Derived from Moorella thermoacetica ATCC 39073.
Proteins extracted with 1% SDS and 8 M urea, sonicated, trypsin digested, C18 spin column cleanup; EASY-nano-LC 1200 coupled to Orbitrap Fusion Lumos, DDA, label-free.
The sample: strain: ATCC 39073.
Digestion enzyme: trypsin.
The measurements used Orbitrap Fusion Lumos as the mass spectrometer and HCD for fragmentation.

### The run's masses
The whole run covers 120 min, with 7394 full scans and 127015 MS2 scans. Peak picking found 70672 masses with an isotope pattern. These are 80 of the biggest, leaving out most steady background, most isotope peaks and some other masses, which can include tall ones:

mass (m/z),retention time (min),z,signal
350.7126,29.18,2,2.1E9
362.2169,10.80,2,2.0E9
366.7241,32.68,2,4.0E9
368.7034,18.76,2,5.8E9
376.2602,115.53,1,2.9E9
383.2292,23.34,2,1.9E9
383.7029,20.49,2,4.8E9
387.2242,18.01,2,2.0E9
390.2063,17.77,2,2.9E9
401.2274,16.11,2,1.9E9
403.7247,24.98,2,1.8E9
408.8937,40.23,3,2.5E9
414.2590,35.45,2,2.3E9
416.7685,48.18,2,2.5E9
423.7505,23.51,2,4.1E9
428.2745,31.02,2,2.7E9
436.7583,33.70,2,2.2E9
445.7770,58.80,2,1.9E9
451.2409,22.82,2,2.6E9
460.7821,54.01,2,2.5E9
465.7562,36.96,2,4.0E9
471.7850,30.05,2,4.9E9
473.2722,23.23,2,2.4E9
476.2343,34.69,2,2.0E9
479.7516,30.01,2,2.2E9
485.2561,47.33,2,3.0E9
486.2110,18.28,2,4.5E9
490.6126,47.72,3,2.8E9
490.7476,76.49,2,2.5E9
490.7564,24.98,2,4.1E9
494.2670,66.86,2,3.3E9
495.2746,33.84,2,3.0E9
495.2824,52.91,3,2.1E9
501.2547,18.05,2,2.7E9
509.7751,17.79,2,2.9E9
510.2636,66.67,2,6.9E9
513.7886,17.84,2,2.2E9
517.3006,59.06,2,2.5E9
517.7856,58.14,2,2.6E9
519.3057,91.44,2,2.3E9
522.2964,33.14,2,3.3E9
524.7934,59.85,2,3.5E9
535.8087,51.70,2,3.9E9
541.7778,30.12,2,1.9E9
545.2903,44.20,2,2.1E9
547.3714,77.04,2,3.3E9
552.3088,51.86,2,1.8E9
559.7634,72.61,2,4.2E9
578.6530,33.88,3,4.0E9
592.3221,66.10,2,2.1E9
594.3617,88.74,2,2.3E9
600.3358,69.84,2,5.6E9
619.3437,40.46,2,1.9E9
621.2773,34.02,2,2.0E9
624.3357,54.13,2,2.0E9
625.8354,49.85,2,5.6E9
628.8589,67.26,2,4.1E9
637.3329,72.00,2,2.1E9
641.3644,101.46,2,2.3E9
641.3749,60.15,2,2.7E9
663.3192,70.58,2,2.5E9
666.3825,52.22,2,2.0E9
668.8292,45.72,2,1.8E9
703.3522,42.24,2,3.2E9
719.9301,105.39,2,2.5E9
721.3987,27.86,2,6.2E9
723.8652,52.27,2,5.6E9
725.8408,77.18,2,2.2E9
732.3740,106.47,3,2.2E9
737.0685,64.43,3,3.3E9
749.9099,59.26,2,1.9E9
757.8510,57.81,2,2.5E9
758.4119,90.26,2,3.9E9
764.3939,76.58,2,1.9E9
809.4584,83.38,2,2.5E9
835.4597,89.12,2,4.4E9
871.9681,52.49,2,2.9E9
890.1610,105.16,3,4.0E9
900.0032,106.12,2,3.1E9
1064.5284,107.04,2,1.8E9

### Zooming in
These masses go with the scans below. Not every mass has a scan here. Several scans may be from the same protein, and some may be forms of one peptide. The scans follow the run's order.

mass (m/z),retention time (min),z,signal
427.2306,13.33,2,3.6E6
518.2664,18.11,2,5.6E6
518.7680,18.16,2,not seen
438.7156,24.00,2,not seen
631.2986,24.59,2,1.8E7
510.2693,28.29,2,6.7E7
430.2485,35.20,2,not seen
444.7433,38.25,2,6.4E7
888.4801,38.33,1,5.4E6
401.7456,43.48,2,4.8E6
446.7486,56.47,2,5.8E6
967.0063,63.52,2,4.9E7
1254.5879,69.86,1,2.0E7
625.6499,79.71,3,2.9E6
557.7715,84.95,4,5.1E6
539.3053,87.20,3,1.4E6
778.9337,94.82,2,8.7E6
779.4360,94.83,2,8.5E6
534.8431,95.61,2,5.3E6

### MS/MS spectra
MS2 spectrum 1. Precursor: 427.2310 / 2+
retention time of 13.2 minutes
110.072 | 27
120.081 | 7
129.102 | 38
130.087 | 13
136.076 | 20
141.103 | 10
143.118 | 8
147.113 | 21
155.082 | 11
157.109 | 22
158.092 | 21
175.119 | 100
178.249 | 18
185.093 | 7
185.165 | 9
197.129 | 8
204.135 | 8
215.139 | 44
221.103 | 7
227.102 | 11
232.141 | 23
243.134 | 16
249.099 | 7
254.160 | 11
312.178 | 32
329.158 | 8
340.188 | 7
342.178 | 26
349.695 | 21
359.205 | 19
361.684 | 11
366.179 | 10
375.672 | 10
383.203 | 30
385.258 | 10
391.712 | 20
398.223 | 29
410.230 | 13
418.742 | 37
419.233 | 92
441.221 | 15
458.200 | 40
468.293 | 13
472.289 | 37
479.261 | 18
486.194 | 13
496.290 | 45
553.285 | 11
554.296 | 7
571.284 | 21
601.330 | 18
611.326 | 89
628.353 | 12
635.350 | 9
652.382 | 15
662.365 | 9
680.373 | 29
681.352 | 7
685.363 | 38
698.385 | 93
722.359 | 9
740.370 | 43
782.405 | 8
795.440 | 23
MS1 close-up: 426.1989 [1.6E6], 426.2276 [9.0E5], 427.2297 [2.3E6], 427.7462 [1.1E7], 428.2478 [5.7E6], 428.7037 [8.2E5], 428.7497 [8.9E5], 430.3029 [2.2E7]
Leading candidate: LEGLEHR (near certain)
Fragment assignments: 175.119 (y1), 611.326 (y5), 215.139 (a2), 740.370 (y6), 312.178 (y2), 110.072 (imm H), 157.109 (y1-H2O), 158.092 (y1-NH3), 243.134 (b2), 441.221 (y3), 361.684 (y6-H2O++), 722.359 (y6-H2O)
Probably co-isolated: RPELPSR (2+), giving 254.160 (b2), 359.205 (y3), 383.203 (b3), 472.289 (y4), 496.290 (b4), 601.330 (y5), 680.373 (b6), 698.385 (y6)

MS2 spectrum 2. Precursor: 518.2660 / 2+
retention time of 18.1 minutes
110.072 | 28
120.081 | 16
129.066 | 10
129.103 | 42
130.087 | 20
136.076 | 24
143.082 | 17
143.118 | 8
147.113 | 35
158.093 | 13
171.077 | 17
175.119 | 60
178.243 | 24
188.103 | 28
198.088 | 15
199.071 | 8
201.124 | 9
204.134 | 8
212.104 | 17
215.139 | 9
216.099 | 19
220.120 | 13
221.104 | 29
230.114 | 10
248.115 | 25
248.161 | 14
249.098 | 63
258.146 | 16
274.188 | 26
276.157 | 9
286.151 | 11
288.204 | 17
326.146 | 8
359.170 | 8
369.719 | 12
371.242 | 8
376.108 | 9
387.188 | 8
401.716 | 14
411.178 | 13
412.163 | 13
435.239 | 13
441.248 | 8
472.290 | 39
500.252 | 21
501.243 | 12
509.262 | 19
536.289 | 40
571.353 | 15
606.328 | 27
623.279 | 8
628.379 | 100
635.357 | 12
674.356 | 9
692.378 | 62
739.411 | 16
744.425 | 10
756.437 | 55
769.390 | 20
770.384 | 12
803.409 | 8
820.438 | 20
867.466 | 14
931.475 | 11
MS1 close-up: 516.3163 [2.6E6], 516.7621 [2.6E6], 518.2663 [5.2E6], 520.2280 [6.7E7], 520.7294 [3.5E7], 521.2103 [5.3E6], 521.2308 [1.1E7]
Leading candidate: NTQGVTLM[Oxidation]R (near certain)
Fragment assignments: 628.379 (y6-CH4SO), 692.378 (y6), 175.119 (y1), 756.437 (y7-CH4SO), 536.289 (y4), 472.290 (y4-CH4SO), 188.103 (a2), 500.252 (b5), 820.438 (y7), 216.099 (b2), 509.262 (p-H2O++), 258.146 (GVT internal), 198.088 (b2-H2O), 401.716 (y7-H2O++), 158.093 (y1-NH3), 435.239 (y3), 635.357 (y5), 371.242 (y3-CH4SO), 803.409 (y7-NH3), 326.146 (b3-H2O), 199.071 (b2-NH3)

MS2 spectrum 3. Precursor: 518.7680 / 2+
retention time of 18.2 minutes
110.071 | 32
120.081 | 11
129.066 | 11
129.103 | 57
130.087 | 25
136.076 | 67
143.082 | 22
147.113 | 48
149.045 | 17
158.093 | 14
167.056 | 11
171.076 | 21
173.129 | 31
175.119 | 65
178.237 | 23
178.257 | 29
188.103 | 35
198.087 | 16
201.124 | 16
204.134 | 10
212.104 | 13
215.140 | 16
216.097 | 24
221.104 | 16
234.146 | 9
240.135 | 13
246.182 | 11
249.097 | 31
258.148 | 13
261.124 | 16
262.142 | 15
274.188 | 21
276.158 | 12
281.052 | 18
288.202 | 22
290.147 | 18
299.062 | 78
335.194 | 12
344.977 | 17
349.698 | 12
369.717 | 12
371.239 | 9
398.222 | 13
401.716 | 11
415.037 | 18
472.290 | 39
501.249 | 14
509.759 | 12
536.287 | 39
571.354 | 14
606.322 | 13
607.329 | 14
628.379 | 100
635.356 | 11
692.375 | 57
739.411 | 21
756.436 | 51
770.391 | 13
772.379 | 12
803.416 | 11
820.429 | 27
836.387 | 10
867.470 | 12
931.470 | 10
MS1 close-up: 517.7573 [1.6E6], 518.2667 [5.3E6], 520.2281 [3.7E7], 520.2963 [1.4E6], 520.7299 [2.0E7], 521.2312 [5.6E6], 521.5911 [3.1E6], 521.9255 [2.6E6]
Leading candidate: NTQGVTLM[Oxidation]R with an M+1 precursor (near certain)
Fragment assignments: 628.379 (y6-CH4SO), 175.119 (y1), 692.375 (y6), 756.436 (y7-CH4SO), 536.287 (y4), 472.290 (y4-CH4SO), 188.103 (a2), 820.429 (y7), 216.097 (b2), 198.087 (b2-H2O), 158.093 (y1-NH3), 571.354 (y5-CH4SO), 509.759 (p-NH3++), 635.356 (y5), 401.716 (y7-H2O++), 803.416 (y7-NH3), 371.239 (y3-CH4SO)

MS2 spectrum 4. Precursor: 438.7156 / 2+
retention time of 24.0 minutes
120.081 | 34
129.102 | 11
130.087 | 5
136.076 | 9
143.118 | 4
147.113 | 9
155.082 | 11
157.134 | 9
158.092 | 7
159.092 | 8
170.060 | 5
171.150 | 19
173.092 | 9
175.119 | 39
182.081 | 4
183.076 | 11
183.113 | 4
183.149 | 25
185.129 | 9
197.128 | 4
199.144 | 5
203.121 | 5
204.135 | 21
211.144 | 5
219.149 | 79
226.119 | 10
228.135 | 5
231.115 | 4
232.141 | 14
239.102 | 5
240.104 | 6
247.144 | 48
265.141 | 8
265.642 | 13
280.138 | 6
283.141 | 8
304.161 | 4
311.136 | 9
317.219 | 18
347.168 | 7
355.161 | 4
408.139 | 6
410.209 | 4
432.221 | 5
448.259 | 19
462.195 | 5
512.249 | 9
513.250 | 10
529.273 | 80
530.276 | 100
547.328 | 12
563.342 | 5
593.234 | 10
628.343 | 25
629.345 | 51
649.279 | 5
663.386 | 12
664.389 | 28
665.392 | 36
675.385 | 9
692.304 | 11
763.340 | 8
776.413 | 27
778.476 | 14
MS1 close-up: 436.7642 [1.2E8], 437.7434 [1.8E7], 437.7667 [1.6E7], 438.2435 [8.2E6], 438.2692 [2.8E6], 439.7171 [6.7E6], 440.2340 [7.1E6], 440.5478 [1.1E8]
Leading candidate: IAVMDN[Deamidated]GR (very likely)
Fragment assignments: 175.119 (y1), 232.141 (y2), 692.304 (y6), 593.234 (y5), 512.249 (b5-H2O), 185.129 (b2), 157.134 (a2), 763.340 (y7), 347.168 (y3), 158.092 (y1-NH3), 462.195 (y4)

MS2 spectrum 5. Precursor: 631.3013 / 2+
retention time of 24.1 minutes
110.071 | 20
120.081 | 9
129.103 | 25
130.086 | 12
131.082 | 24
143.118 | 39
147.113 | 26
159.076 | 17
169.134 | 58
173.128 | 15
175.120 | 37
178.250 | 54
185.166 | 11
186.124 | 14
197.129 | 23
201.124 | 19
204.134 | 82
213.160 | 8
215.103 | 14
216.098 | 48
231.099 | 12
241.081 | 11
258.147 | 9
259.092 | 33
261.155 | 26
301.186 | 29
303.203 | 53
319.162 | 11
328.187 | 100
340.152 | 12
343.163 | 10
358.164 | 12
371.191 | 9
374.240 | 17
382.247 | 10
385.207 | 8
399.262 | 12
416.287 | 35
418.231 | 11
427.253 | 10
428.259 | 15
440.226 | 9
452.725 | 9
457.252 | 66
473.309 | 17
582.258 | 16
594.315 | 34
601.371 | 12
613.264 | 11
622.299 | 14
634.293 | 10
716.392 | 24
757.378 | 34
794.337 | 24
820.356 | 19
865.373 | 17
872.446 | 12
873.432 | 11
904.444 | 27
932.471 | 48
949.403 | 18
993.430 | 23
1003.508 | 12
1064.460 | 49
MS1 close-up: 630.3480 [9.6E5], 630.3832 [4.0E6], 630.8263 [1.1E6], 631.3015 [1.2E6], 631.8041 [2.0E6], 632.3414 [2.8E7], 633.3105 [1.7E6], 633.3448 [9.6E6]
Leading candidate: EEVFYHPANR (near certain)
Fragment assignments: 457.252 (y4), 175.120 (y1), 594.315 (y5), 757.378 (y6), 259.092 (b2), 904.444 (y7), 110.071 (imm H), 622.299 (p-H2O++), 231.099 (a2), 358.164 (b3), 1003.508 (y8), 340.152 (b3-H2O), 241.081 (b2-H2O), 120.081 (imm F), 440.226 (y4-NH3), 452.725 (y7++)
Probably co-isolated: SAGISEDQVINK (2+), giving 147.113 (y1), 159.076 (b2), 216.098 (b3), 261.155 (y2), 374.240 (y3), 473.309 (y4), 601.371 (y5), 716.392 (y6), 932.471 (y8)

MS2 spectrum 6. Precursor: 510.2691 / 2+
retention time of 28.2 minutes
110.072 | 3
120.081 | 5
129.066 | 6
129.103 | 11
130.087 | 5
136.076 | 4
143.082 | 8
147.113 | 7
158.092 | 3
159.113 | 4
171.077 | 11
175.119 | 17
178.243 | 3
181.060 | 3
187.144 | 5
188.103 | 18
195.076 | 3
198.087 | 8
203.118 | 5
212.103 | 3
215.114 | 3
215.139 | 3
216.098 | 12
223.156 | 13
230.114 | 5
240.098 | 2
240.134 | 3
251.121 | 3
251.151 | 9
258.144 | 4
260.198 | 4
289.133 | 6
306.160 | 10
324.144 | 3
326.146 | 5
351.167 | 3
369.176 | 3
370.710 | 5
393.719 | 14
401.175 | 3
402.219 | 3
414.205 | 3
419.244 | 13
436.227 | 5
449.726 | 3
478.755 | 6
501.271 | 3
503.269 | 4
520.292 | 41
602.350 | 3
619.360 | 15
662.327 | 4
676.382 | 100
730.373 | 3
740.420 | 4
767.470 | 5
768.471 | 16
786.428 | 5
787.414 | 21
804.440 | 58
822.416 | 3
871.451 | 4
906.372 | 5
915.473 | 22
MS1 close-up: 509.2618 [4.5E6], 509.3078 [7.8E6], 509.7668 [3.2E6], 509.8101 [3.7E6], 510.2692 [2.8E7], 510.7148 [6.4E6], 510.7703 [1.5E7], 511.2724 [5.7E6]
Relative to scan 2, this peptide measures about 15.99 Da lighter. Recurring here: scan 2's b2 and y1. Shifted by that mass: that scan's y3 to 419.244, y4 to 520.292, y5 to 619.360, y6 to 676.382, y7 to 804.440.
Leading candidate: NTQGVTLMR (near certain)
Fragment assignments: 676.382 (y6), 804.440 (y7), 520.292 (y4), 787.414 (y7-NH3), 188.103 (a2), 175.119 (y1), 619.360 (y5), 393.719 (y7-H2O++), 419.244 (y3), 216.098 (b2), 306.160 (y2), 198.087 (b2-H2O), 289.133 (y2-NH3), 786.428 (y7-H2O), 326.146 (b3-H2O), 187.144 (TL-CO internal), 230.114 (TQ internal), 258.144 (GVT internal), 503.269 (y4-NH3), 240.134 (GVT-H2O internal), 401.175 (b4), 212.103 (TQ-H2O internal), 215.139 (TL internal), 158.092 (y1-NH3), 402.219 (y3-NH3)

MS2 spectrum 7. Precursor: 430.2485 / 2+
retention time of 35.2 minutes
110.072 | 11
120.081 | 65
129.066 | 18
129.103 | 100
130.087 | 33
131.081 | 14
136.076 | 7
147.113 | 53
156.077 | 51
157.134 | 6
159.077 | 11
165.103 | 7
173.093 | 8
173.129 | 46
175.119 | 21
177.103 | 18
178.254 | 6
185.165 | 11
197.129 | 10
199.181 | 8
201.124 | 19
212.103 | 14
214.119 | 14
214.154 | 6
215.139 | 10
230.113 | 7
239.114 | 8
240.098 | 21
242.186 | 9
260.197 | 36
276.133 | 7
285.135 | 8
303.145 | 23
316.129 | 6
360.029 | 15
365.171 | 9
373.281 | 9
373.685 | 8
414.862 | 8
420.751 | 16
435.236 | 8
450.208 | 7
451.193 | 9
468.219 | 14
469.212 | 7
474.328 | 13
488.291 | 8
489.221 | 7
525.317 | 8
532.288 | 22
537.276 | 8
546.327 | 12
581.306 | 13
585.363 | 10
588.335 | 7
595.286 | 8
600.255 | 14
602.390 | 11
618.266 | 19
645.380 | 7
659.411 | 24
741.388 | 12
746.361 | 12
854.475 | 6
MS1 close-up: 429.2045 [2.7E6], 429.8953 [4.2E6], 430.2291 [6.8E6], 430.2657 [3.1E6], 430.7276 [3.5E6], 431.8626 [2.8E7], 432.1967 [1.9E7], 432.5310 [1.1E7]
Leading candidate: VNLPPYR with an M+1 precursor (likely); else QQELTLK (long shot)
Different peptides fit this precursor.
Fragment assignments, taking the likeliest candidate: 532.288 (y4), 175.119 (y1), 214.119 (b2), 435.236 (y3), 136.076 (imm Y)

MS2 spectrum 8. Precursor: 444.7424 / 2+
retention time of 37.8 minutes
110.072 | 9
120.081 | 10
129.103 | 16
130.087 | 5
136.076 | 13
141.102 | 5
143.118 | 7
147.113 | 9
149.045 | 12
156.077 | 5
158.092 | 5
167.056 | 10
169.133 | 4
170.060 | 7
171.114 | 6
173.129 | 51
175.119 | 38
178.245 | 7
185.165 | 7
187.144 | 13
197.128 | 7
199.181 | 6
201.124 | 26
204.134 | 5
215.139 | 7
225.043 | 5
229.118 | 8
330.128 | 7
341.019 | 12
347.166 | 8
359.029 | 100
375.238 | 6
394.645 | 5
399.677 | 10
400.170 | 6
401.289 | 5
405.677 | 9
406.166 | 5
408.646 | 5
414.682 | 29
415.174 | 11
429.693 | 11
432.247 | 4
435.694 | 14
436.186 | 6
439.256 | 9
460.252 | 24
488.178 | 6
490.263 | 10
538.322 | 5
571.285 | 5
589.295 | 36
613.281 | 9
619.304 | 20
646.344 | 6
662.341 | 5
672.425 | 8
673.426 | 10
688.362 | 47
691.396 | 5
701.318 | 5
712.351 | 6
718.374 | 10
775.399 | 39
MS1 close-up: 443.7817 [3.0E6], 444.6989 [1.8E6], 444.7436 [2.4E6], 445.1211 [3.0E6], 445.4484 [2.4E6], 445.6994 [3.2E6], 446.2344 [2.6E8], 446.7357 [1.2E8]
Leading candidate: LGVEDISR (near certain)
Fragment assignments: 775.399 (y7), 175.119 (y1), 619.304 (y5), 490.263 (y4), 718.374 (y6), 143.118 (a2), 375.238 (y3), 171.114 (b2), 158.092 (y1-NH3)

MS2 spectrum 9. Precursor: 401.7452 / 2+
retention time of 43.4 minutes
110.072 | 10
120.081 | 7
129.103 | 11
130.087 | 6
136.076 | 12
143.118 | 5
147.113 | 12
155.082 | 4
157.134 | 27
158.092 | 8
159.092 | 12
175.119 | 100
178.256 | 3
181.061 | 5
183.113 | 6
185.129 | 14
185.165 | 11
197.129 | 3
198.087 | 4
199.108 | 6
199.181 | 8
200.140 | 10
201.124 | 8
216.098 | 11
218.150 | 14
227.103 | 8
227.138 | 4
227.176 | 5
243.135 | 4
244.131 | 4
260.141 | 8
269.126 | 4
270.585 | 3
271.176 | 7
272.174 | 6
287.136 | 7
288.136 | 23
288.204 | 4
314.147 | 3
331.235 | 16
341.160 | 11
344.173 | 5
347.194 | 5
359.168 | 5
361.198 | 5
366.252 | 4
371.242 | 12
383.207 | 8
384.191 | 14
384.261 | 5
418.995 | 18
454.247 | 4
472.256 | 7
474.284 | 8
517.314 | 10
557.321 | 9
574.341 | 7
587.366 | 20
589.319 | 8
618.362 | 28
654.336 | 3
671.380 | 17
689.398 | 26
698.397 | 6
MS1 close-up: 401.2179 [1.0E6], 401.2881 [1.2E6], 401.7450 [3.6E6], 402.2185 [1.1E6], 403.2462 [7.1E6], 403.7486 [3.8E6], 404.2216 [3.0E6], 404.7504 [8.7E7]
Leading candidate: LATWLAK (very likely)
Fragment assignments: 618.362 (y5), 157.134 (a2), 689.398 (y6), 331.235 (y3), 218.150 (y2), 185.129 (b2), 159.092 (imm W), 147.113 (y1), 129.103 (y1-H2O), 517.314 (y4), 200.140 (y2-H2O), 201.124 (y2-NH3), 472.256 (b4), 130.087 (y1-NH3), 454.247 (b4-H2O)

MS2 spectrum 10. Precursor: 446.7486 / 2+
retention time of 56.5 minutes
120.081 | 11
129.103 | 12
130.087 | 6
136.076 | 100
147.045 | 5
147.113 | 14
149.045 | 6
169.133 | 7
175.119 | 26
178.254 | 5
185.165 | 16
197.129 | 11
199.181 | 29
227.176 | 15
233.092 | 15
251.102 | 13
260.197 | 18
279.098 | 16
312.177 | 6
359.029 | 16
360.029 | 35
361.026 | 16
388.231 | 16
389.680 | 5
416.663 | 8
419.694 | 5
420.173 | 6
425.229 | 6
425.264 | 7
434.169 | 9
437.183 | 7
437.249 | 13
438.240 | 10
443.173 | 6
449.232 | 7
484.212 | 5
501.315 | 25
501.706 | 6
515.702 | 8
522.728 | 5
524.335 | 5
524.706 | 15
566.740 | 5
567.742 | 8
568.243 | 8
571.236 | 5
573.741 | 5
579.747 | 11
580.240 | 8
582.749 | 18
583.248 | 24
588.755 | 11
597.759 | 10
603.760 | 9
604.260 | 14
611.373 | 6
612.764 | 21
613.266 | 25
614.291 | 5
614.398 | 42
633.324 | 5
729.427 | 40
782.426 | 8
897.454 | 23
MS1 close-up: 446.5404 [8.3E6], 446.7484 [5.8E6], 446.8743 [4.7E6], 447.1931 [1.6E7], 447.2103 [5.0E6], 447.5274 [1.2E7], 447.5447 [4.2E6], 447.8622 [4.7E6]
Leading candidate: YDLLNVR (near certain)
Fragment assignments: 136.076 (imm Y), 614.398 (y5), 729.427 (y6), 175.119 (y1), 501.315 (y4), 388.231 (y3), 279.098 (b2), 251.102 (a2), 438.240 (p-NH3++)
Probably co-isolated: LLLVDGNSVIHR (3+), giving 227.176 (b2), 312.177 (y2), 425.264 (y3), 524.335 (y4), 611.373 (b6), 782.426 (y7), 897.454 (y8)

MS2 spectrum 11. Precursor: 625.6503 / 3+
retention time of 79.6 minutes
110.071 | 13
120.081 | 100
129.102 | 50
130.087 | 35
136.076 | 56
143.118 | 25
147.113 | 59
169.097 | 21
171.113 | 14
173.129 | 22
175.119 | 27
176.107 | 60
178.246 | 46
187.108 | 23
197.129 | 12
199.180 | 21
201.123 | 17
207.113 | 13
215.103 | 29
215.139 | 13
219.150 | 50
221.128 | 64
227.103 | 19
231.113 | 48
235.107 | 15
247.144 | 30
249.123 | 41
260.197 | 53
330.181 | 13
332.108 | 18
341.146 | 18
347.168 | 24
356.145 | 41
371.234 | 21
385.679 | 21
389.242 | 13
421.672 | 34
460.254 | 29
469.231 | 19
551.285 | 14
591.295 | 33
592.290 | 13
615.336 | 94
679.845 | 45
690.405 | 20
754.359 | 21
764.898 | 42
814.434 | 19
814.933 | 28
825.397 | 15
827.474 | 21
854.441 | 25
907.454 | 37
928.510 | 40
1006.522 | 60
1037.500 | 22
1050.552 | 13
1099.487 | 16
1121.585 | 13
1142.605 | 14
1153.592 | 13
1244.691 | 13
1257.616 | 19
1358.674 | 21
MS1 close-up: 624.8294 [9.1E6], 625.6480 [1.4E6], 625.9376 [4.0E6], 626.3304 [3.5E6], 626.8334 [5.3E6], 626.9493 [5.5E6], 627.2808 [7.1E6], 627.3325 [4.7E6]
Leading candidate: ILVTHDLEEAYMLGDR (very likely)
Fragment assignments: 136.076 (imm Y), 764.898 (b13++), 591.295 (y5), 460.254 (y4), 175.119 (y1), 347.168 (y3), 754.359 (y6), 199.180 (a2), 825.397 (y7), 110.071 (imm H), 1121.585 (b10), 1050.552 (b9)

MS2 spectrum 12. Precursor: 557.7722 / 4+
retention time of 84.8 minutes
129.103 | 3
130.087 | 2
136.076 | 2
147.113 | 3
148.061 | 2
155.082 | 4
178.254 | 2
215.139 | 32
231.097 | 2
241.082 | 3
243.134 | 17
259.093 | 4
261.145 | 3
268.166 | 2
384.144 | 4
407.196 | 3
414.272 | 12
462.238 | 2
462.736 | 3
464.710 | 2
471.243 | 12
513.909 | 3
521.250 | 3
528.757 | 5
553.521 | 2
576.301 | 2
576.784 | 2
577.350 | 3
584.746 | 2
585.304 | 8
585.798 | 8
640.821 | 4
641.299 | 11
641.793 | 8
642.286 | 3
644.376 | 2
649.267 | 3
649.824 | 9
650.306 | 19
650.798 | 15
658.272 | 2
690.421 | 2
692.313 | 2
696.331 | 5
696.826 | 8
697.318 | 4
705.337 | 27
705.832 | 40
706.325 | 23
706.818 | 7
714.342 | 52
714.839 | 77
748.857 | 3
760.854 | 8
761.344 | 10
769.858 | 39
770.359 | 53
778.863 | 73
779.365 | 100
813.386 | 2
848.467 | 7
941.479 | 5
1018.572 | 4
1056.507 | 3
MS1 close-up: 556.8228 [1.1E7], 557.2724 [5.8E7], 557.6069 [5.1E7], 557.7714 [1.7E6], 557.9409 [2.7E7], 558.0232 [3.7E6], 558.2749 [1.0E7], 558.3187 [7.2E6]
Leading candidate: no confident match

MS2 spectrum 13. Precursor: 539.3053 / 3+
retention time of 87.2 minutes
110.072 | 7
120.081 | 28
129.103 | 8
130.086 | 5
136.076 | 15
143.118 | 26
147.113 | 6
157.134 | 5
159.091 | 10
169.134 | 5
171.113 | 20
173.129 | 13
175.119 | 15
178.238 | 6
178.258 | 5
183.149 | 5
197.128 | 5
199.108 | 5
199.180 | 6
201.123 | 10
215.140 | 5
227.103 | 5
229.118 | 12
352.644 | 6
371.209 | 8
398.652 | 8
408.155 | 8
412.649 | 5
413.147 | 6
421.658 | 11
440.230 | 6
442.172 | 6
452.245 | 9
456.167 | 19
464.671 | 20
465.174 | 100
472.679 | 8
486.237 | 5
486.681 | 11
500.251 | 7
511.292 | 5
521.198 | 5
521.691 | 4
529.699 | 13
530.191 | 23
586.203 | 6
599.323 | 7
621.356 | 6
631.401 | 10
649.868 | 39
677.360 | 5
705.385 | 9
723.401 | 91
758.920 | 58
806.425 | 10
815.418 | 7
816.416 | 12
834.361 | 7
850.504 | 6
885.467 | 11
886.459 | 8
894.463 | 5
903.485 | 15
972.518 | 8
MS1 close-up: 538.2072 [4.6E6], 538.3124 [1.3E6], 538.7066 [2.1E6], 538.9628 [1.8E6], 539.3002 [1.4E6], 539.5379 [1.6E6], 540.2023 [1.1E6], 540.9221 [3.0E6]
Leading candidate: VAFGIRPEDVMLIR (near certain)
Fragment assignments: 723.401 (y12++), 758.920 (y13++), 649.868 (y11++), 120.081 (imm F), 143.118 (a2), 171.113 (b2), 175.119 (y1), 631.401 (y5), 972.518 (y8), 621.356 (y10++)

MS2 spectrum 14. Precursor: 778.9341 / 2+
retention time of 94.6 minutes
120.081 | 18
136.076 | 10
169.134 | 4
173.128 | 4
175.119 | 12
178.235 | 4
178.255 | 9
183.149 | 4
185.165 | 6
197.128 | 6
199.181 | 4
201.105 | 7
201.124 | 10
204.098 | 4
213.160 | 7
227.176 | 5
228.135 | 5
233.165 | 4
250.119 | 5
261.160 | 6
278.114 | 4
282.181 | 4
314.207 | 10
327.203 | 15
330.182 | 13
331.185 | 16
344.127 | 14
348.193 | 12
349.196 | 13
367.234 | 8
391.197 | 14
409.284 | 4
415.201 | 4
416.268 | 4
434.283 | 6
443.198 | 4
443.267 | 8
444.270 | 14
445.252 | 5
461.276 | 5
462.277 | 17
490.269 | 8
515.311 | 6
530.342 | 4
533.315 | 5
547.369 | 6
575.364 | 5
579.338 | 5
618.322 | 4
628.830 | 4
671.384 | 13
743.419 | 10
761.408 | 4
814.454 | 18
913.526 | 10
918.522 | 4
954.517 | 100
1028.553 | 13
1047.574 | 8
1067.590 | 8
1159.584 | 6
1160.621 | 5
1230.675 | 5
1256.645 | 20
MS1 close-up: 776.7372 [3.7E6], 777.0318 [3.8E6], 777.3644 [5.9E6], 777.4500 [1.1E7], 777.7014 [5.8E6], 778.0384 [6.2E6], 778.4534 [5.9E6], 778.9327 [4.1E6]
Leading candidate: VLNYLPWPATNIR (near certain)
Fragment assignments: 954.517 (y8), 327.203 (b3), 391.197 (LNY internal), 671.384 (y6), 175.119 (y1), 136.076 (imm Y), 490.269 (b4), 213.160 (b2), 185.165 (a2), 1230.675 (y10)

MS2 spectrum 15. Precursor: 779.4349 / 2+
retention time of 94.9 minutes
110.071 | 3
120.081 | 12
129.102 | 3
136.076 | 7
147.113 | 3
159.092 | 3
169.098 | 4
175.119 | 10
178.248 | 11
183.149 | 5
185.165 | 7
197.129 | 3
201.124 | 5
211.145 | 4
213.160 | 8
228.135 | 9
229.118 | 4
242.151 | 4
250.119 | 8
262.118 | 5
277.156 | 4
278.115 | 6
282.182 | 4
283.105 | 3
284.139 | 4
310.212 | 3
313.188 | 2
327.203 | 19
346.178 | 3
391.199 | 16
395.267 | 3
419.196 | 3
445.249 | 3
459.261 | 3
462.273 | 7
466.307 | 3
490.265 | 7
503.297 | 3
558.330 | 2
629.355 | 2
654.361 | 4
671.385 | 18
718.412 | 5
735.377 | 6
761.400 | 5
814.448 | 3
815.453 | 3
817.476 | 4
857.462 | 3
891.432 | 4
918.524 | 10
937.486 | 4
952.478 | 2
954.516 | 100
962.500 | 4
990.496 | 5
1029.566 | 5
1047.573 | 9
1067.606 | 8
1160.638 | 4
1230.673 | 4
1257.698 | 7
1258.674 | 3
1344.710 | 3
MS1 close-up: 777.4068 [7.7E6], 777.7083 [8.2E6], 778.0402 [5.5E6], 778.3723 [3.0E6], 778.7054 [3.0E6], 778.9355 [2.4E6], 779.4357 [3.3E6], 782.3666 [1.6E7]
Leading candidate: VLNYLPWPATNIR with an M+1 precursor (near certain)
Fragment assignments: 954.516 (y8), 327.203 (b3), 671.385 (y6), 391.199 (LNY internal), 175.119 (y1), 228.135 (LN internal), 1067.606 (y9), 250.119 (NY-CO internal), 213.160 (b2), 136.076 (imm Y), 185.165 (a2), 490.265 (b4), 462.273 (a4), 278.115 (NY internal), 183.149 (LP-CO internal), 211.145 (LP internal), 937.486 (y8-NH3), 1230.673 (y10), 654.361 (y6-NH3), 169.098 (PA internal), 277.156 (YL internal), 284.139 (PW internal), 1344.710 (y11), 857.462 (y7), 159.092 (imm W), 503.297 (y4)

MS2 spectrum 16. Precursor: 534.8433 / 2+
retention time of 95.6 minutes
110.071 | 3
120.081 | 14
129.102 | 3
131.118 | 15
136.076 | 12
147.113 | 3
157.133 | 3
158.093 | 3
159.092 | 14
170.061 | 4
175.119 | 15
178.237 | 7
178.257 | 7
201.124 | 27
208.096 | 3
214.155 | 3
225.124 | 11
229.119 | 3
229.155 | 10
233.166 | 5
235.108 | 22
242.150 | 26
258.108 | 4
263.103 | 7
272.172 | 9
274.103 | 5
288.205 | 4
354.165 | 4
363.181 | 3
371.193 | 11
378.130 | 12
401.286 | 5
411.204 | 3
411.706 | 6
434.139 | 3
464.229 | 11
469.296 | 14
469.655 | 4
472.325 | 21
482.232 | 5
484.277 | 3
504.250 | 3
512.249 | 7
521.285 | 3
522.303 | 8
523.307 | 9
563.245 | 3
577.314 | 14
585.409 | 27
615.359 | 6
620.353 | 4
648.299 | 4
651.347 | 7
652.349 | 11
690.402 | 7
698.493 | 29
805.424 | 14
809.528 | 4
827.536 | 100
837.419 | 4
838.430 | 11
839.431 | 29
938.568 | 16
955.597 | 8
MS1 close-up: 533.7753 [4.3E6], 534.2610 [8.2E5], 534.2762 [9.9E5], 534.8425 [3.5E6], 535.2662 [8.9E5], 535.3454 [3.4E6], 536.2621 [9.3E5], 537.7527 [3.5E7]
Leading candidate: LQELLALLR (near certain)
Fragment assignments: 827.536 (y7), 698.493 (y6), 585.409 (y5), 242.150 (b2), 472.325 (y4), 938.568 (y8-NH3), 175.119 (y1), 469.296 (y8-H2O++), 371.193 (b3), 225.124 (b2-NH3), 955.597 (y8), 401.286 (y3), 354.165 (b3-NH3), 288.205 (y2), 258.108 (QE internal), 809.528 (y7-H2O), 158.093 (y1-NH3), 484.277 (b4), 214.155 (a2)

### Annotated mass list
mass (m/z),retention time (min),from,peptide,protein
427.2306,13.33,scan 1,LEGLEHR,ABC transporter related protein (Q2RHG7)
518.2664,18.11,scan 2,NTQGVTLM[Oxidation]R,gyrA
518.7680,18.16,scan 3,NTQGVTLM[Oxidation]R with an M+1 precursor,gyrA
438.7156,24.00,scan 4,IAVMDN[Deamidated]GR,ABC transporter related protein (Q2RHG7)
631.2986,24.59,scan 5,EEVFYHPANR,ABC transporter related protein (Q2RHG7)
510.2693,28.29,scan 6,NTQGVTLMR,gyrA
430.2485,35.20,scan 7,VNLPPYR with an M+1 precursor (uncertain),"ABC transporter related protein (Q2RHG7), if the peptide is right"
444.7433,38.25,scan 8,LGVEDISR,gyrA
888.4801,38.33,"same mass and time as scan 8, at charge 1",LGVEDISR,gyrA
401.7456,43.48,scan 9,LATWLAK,ABC-2 family transporter protein (Q2RJA2)
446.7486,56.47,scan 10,YDLLNVR,ABC transporter related protein (Q2RHG7)
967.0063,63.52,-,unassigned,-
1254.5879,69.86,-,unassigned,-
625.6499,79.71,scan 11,ILVTHDLEEAYMLGDR,ABC transporter related protein (Q2RHG7)
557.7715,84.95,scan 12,unassigned,-
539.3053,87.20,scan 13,VAFGIRPEDVMLIR,ABC transporter related protein (Q2RHG7)
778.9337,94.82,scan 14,VLNYLPWPATNIR,ABC-2 family transporter protein (Q2RJA2)
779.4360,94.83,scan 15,VLNYLPWPATNIR with an M+1 precursor,ABC-2 family transporter protein (Q2RJA2)
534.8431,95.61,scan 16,LQELLALLR,ABC transporter related protein (Q2RHG7)

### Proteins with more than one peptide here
- Scans 1, 4, 5, 10, 11, 13 and 16: 7 peptides of ABC transporter related protein (Moth_1822, Q2RHG7). These scans cover residues 119-134, 179-185, 193-216, 224-233 and 281-294 of its 370 residues. Scan 7 may belong here too.
- Scans 2, 3, 6 and 8: 2 peptides of DNA gyrase subunit A (gyrA, Q2RMJ1). These scans cover residues 781-788 and 792-800 of its 814 residues.
- Scans 9, 14 and 15: 2 peptides of ABC-2 family transporter protein (Moth_1173, Q2RJA2). These scans cover residues 204-223 of its 271 residues.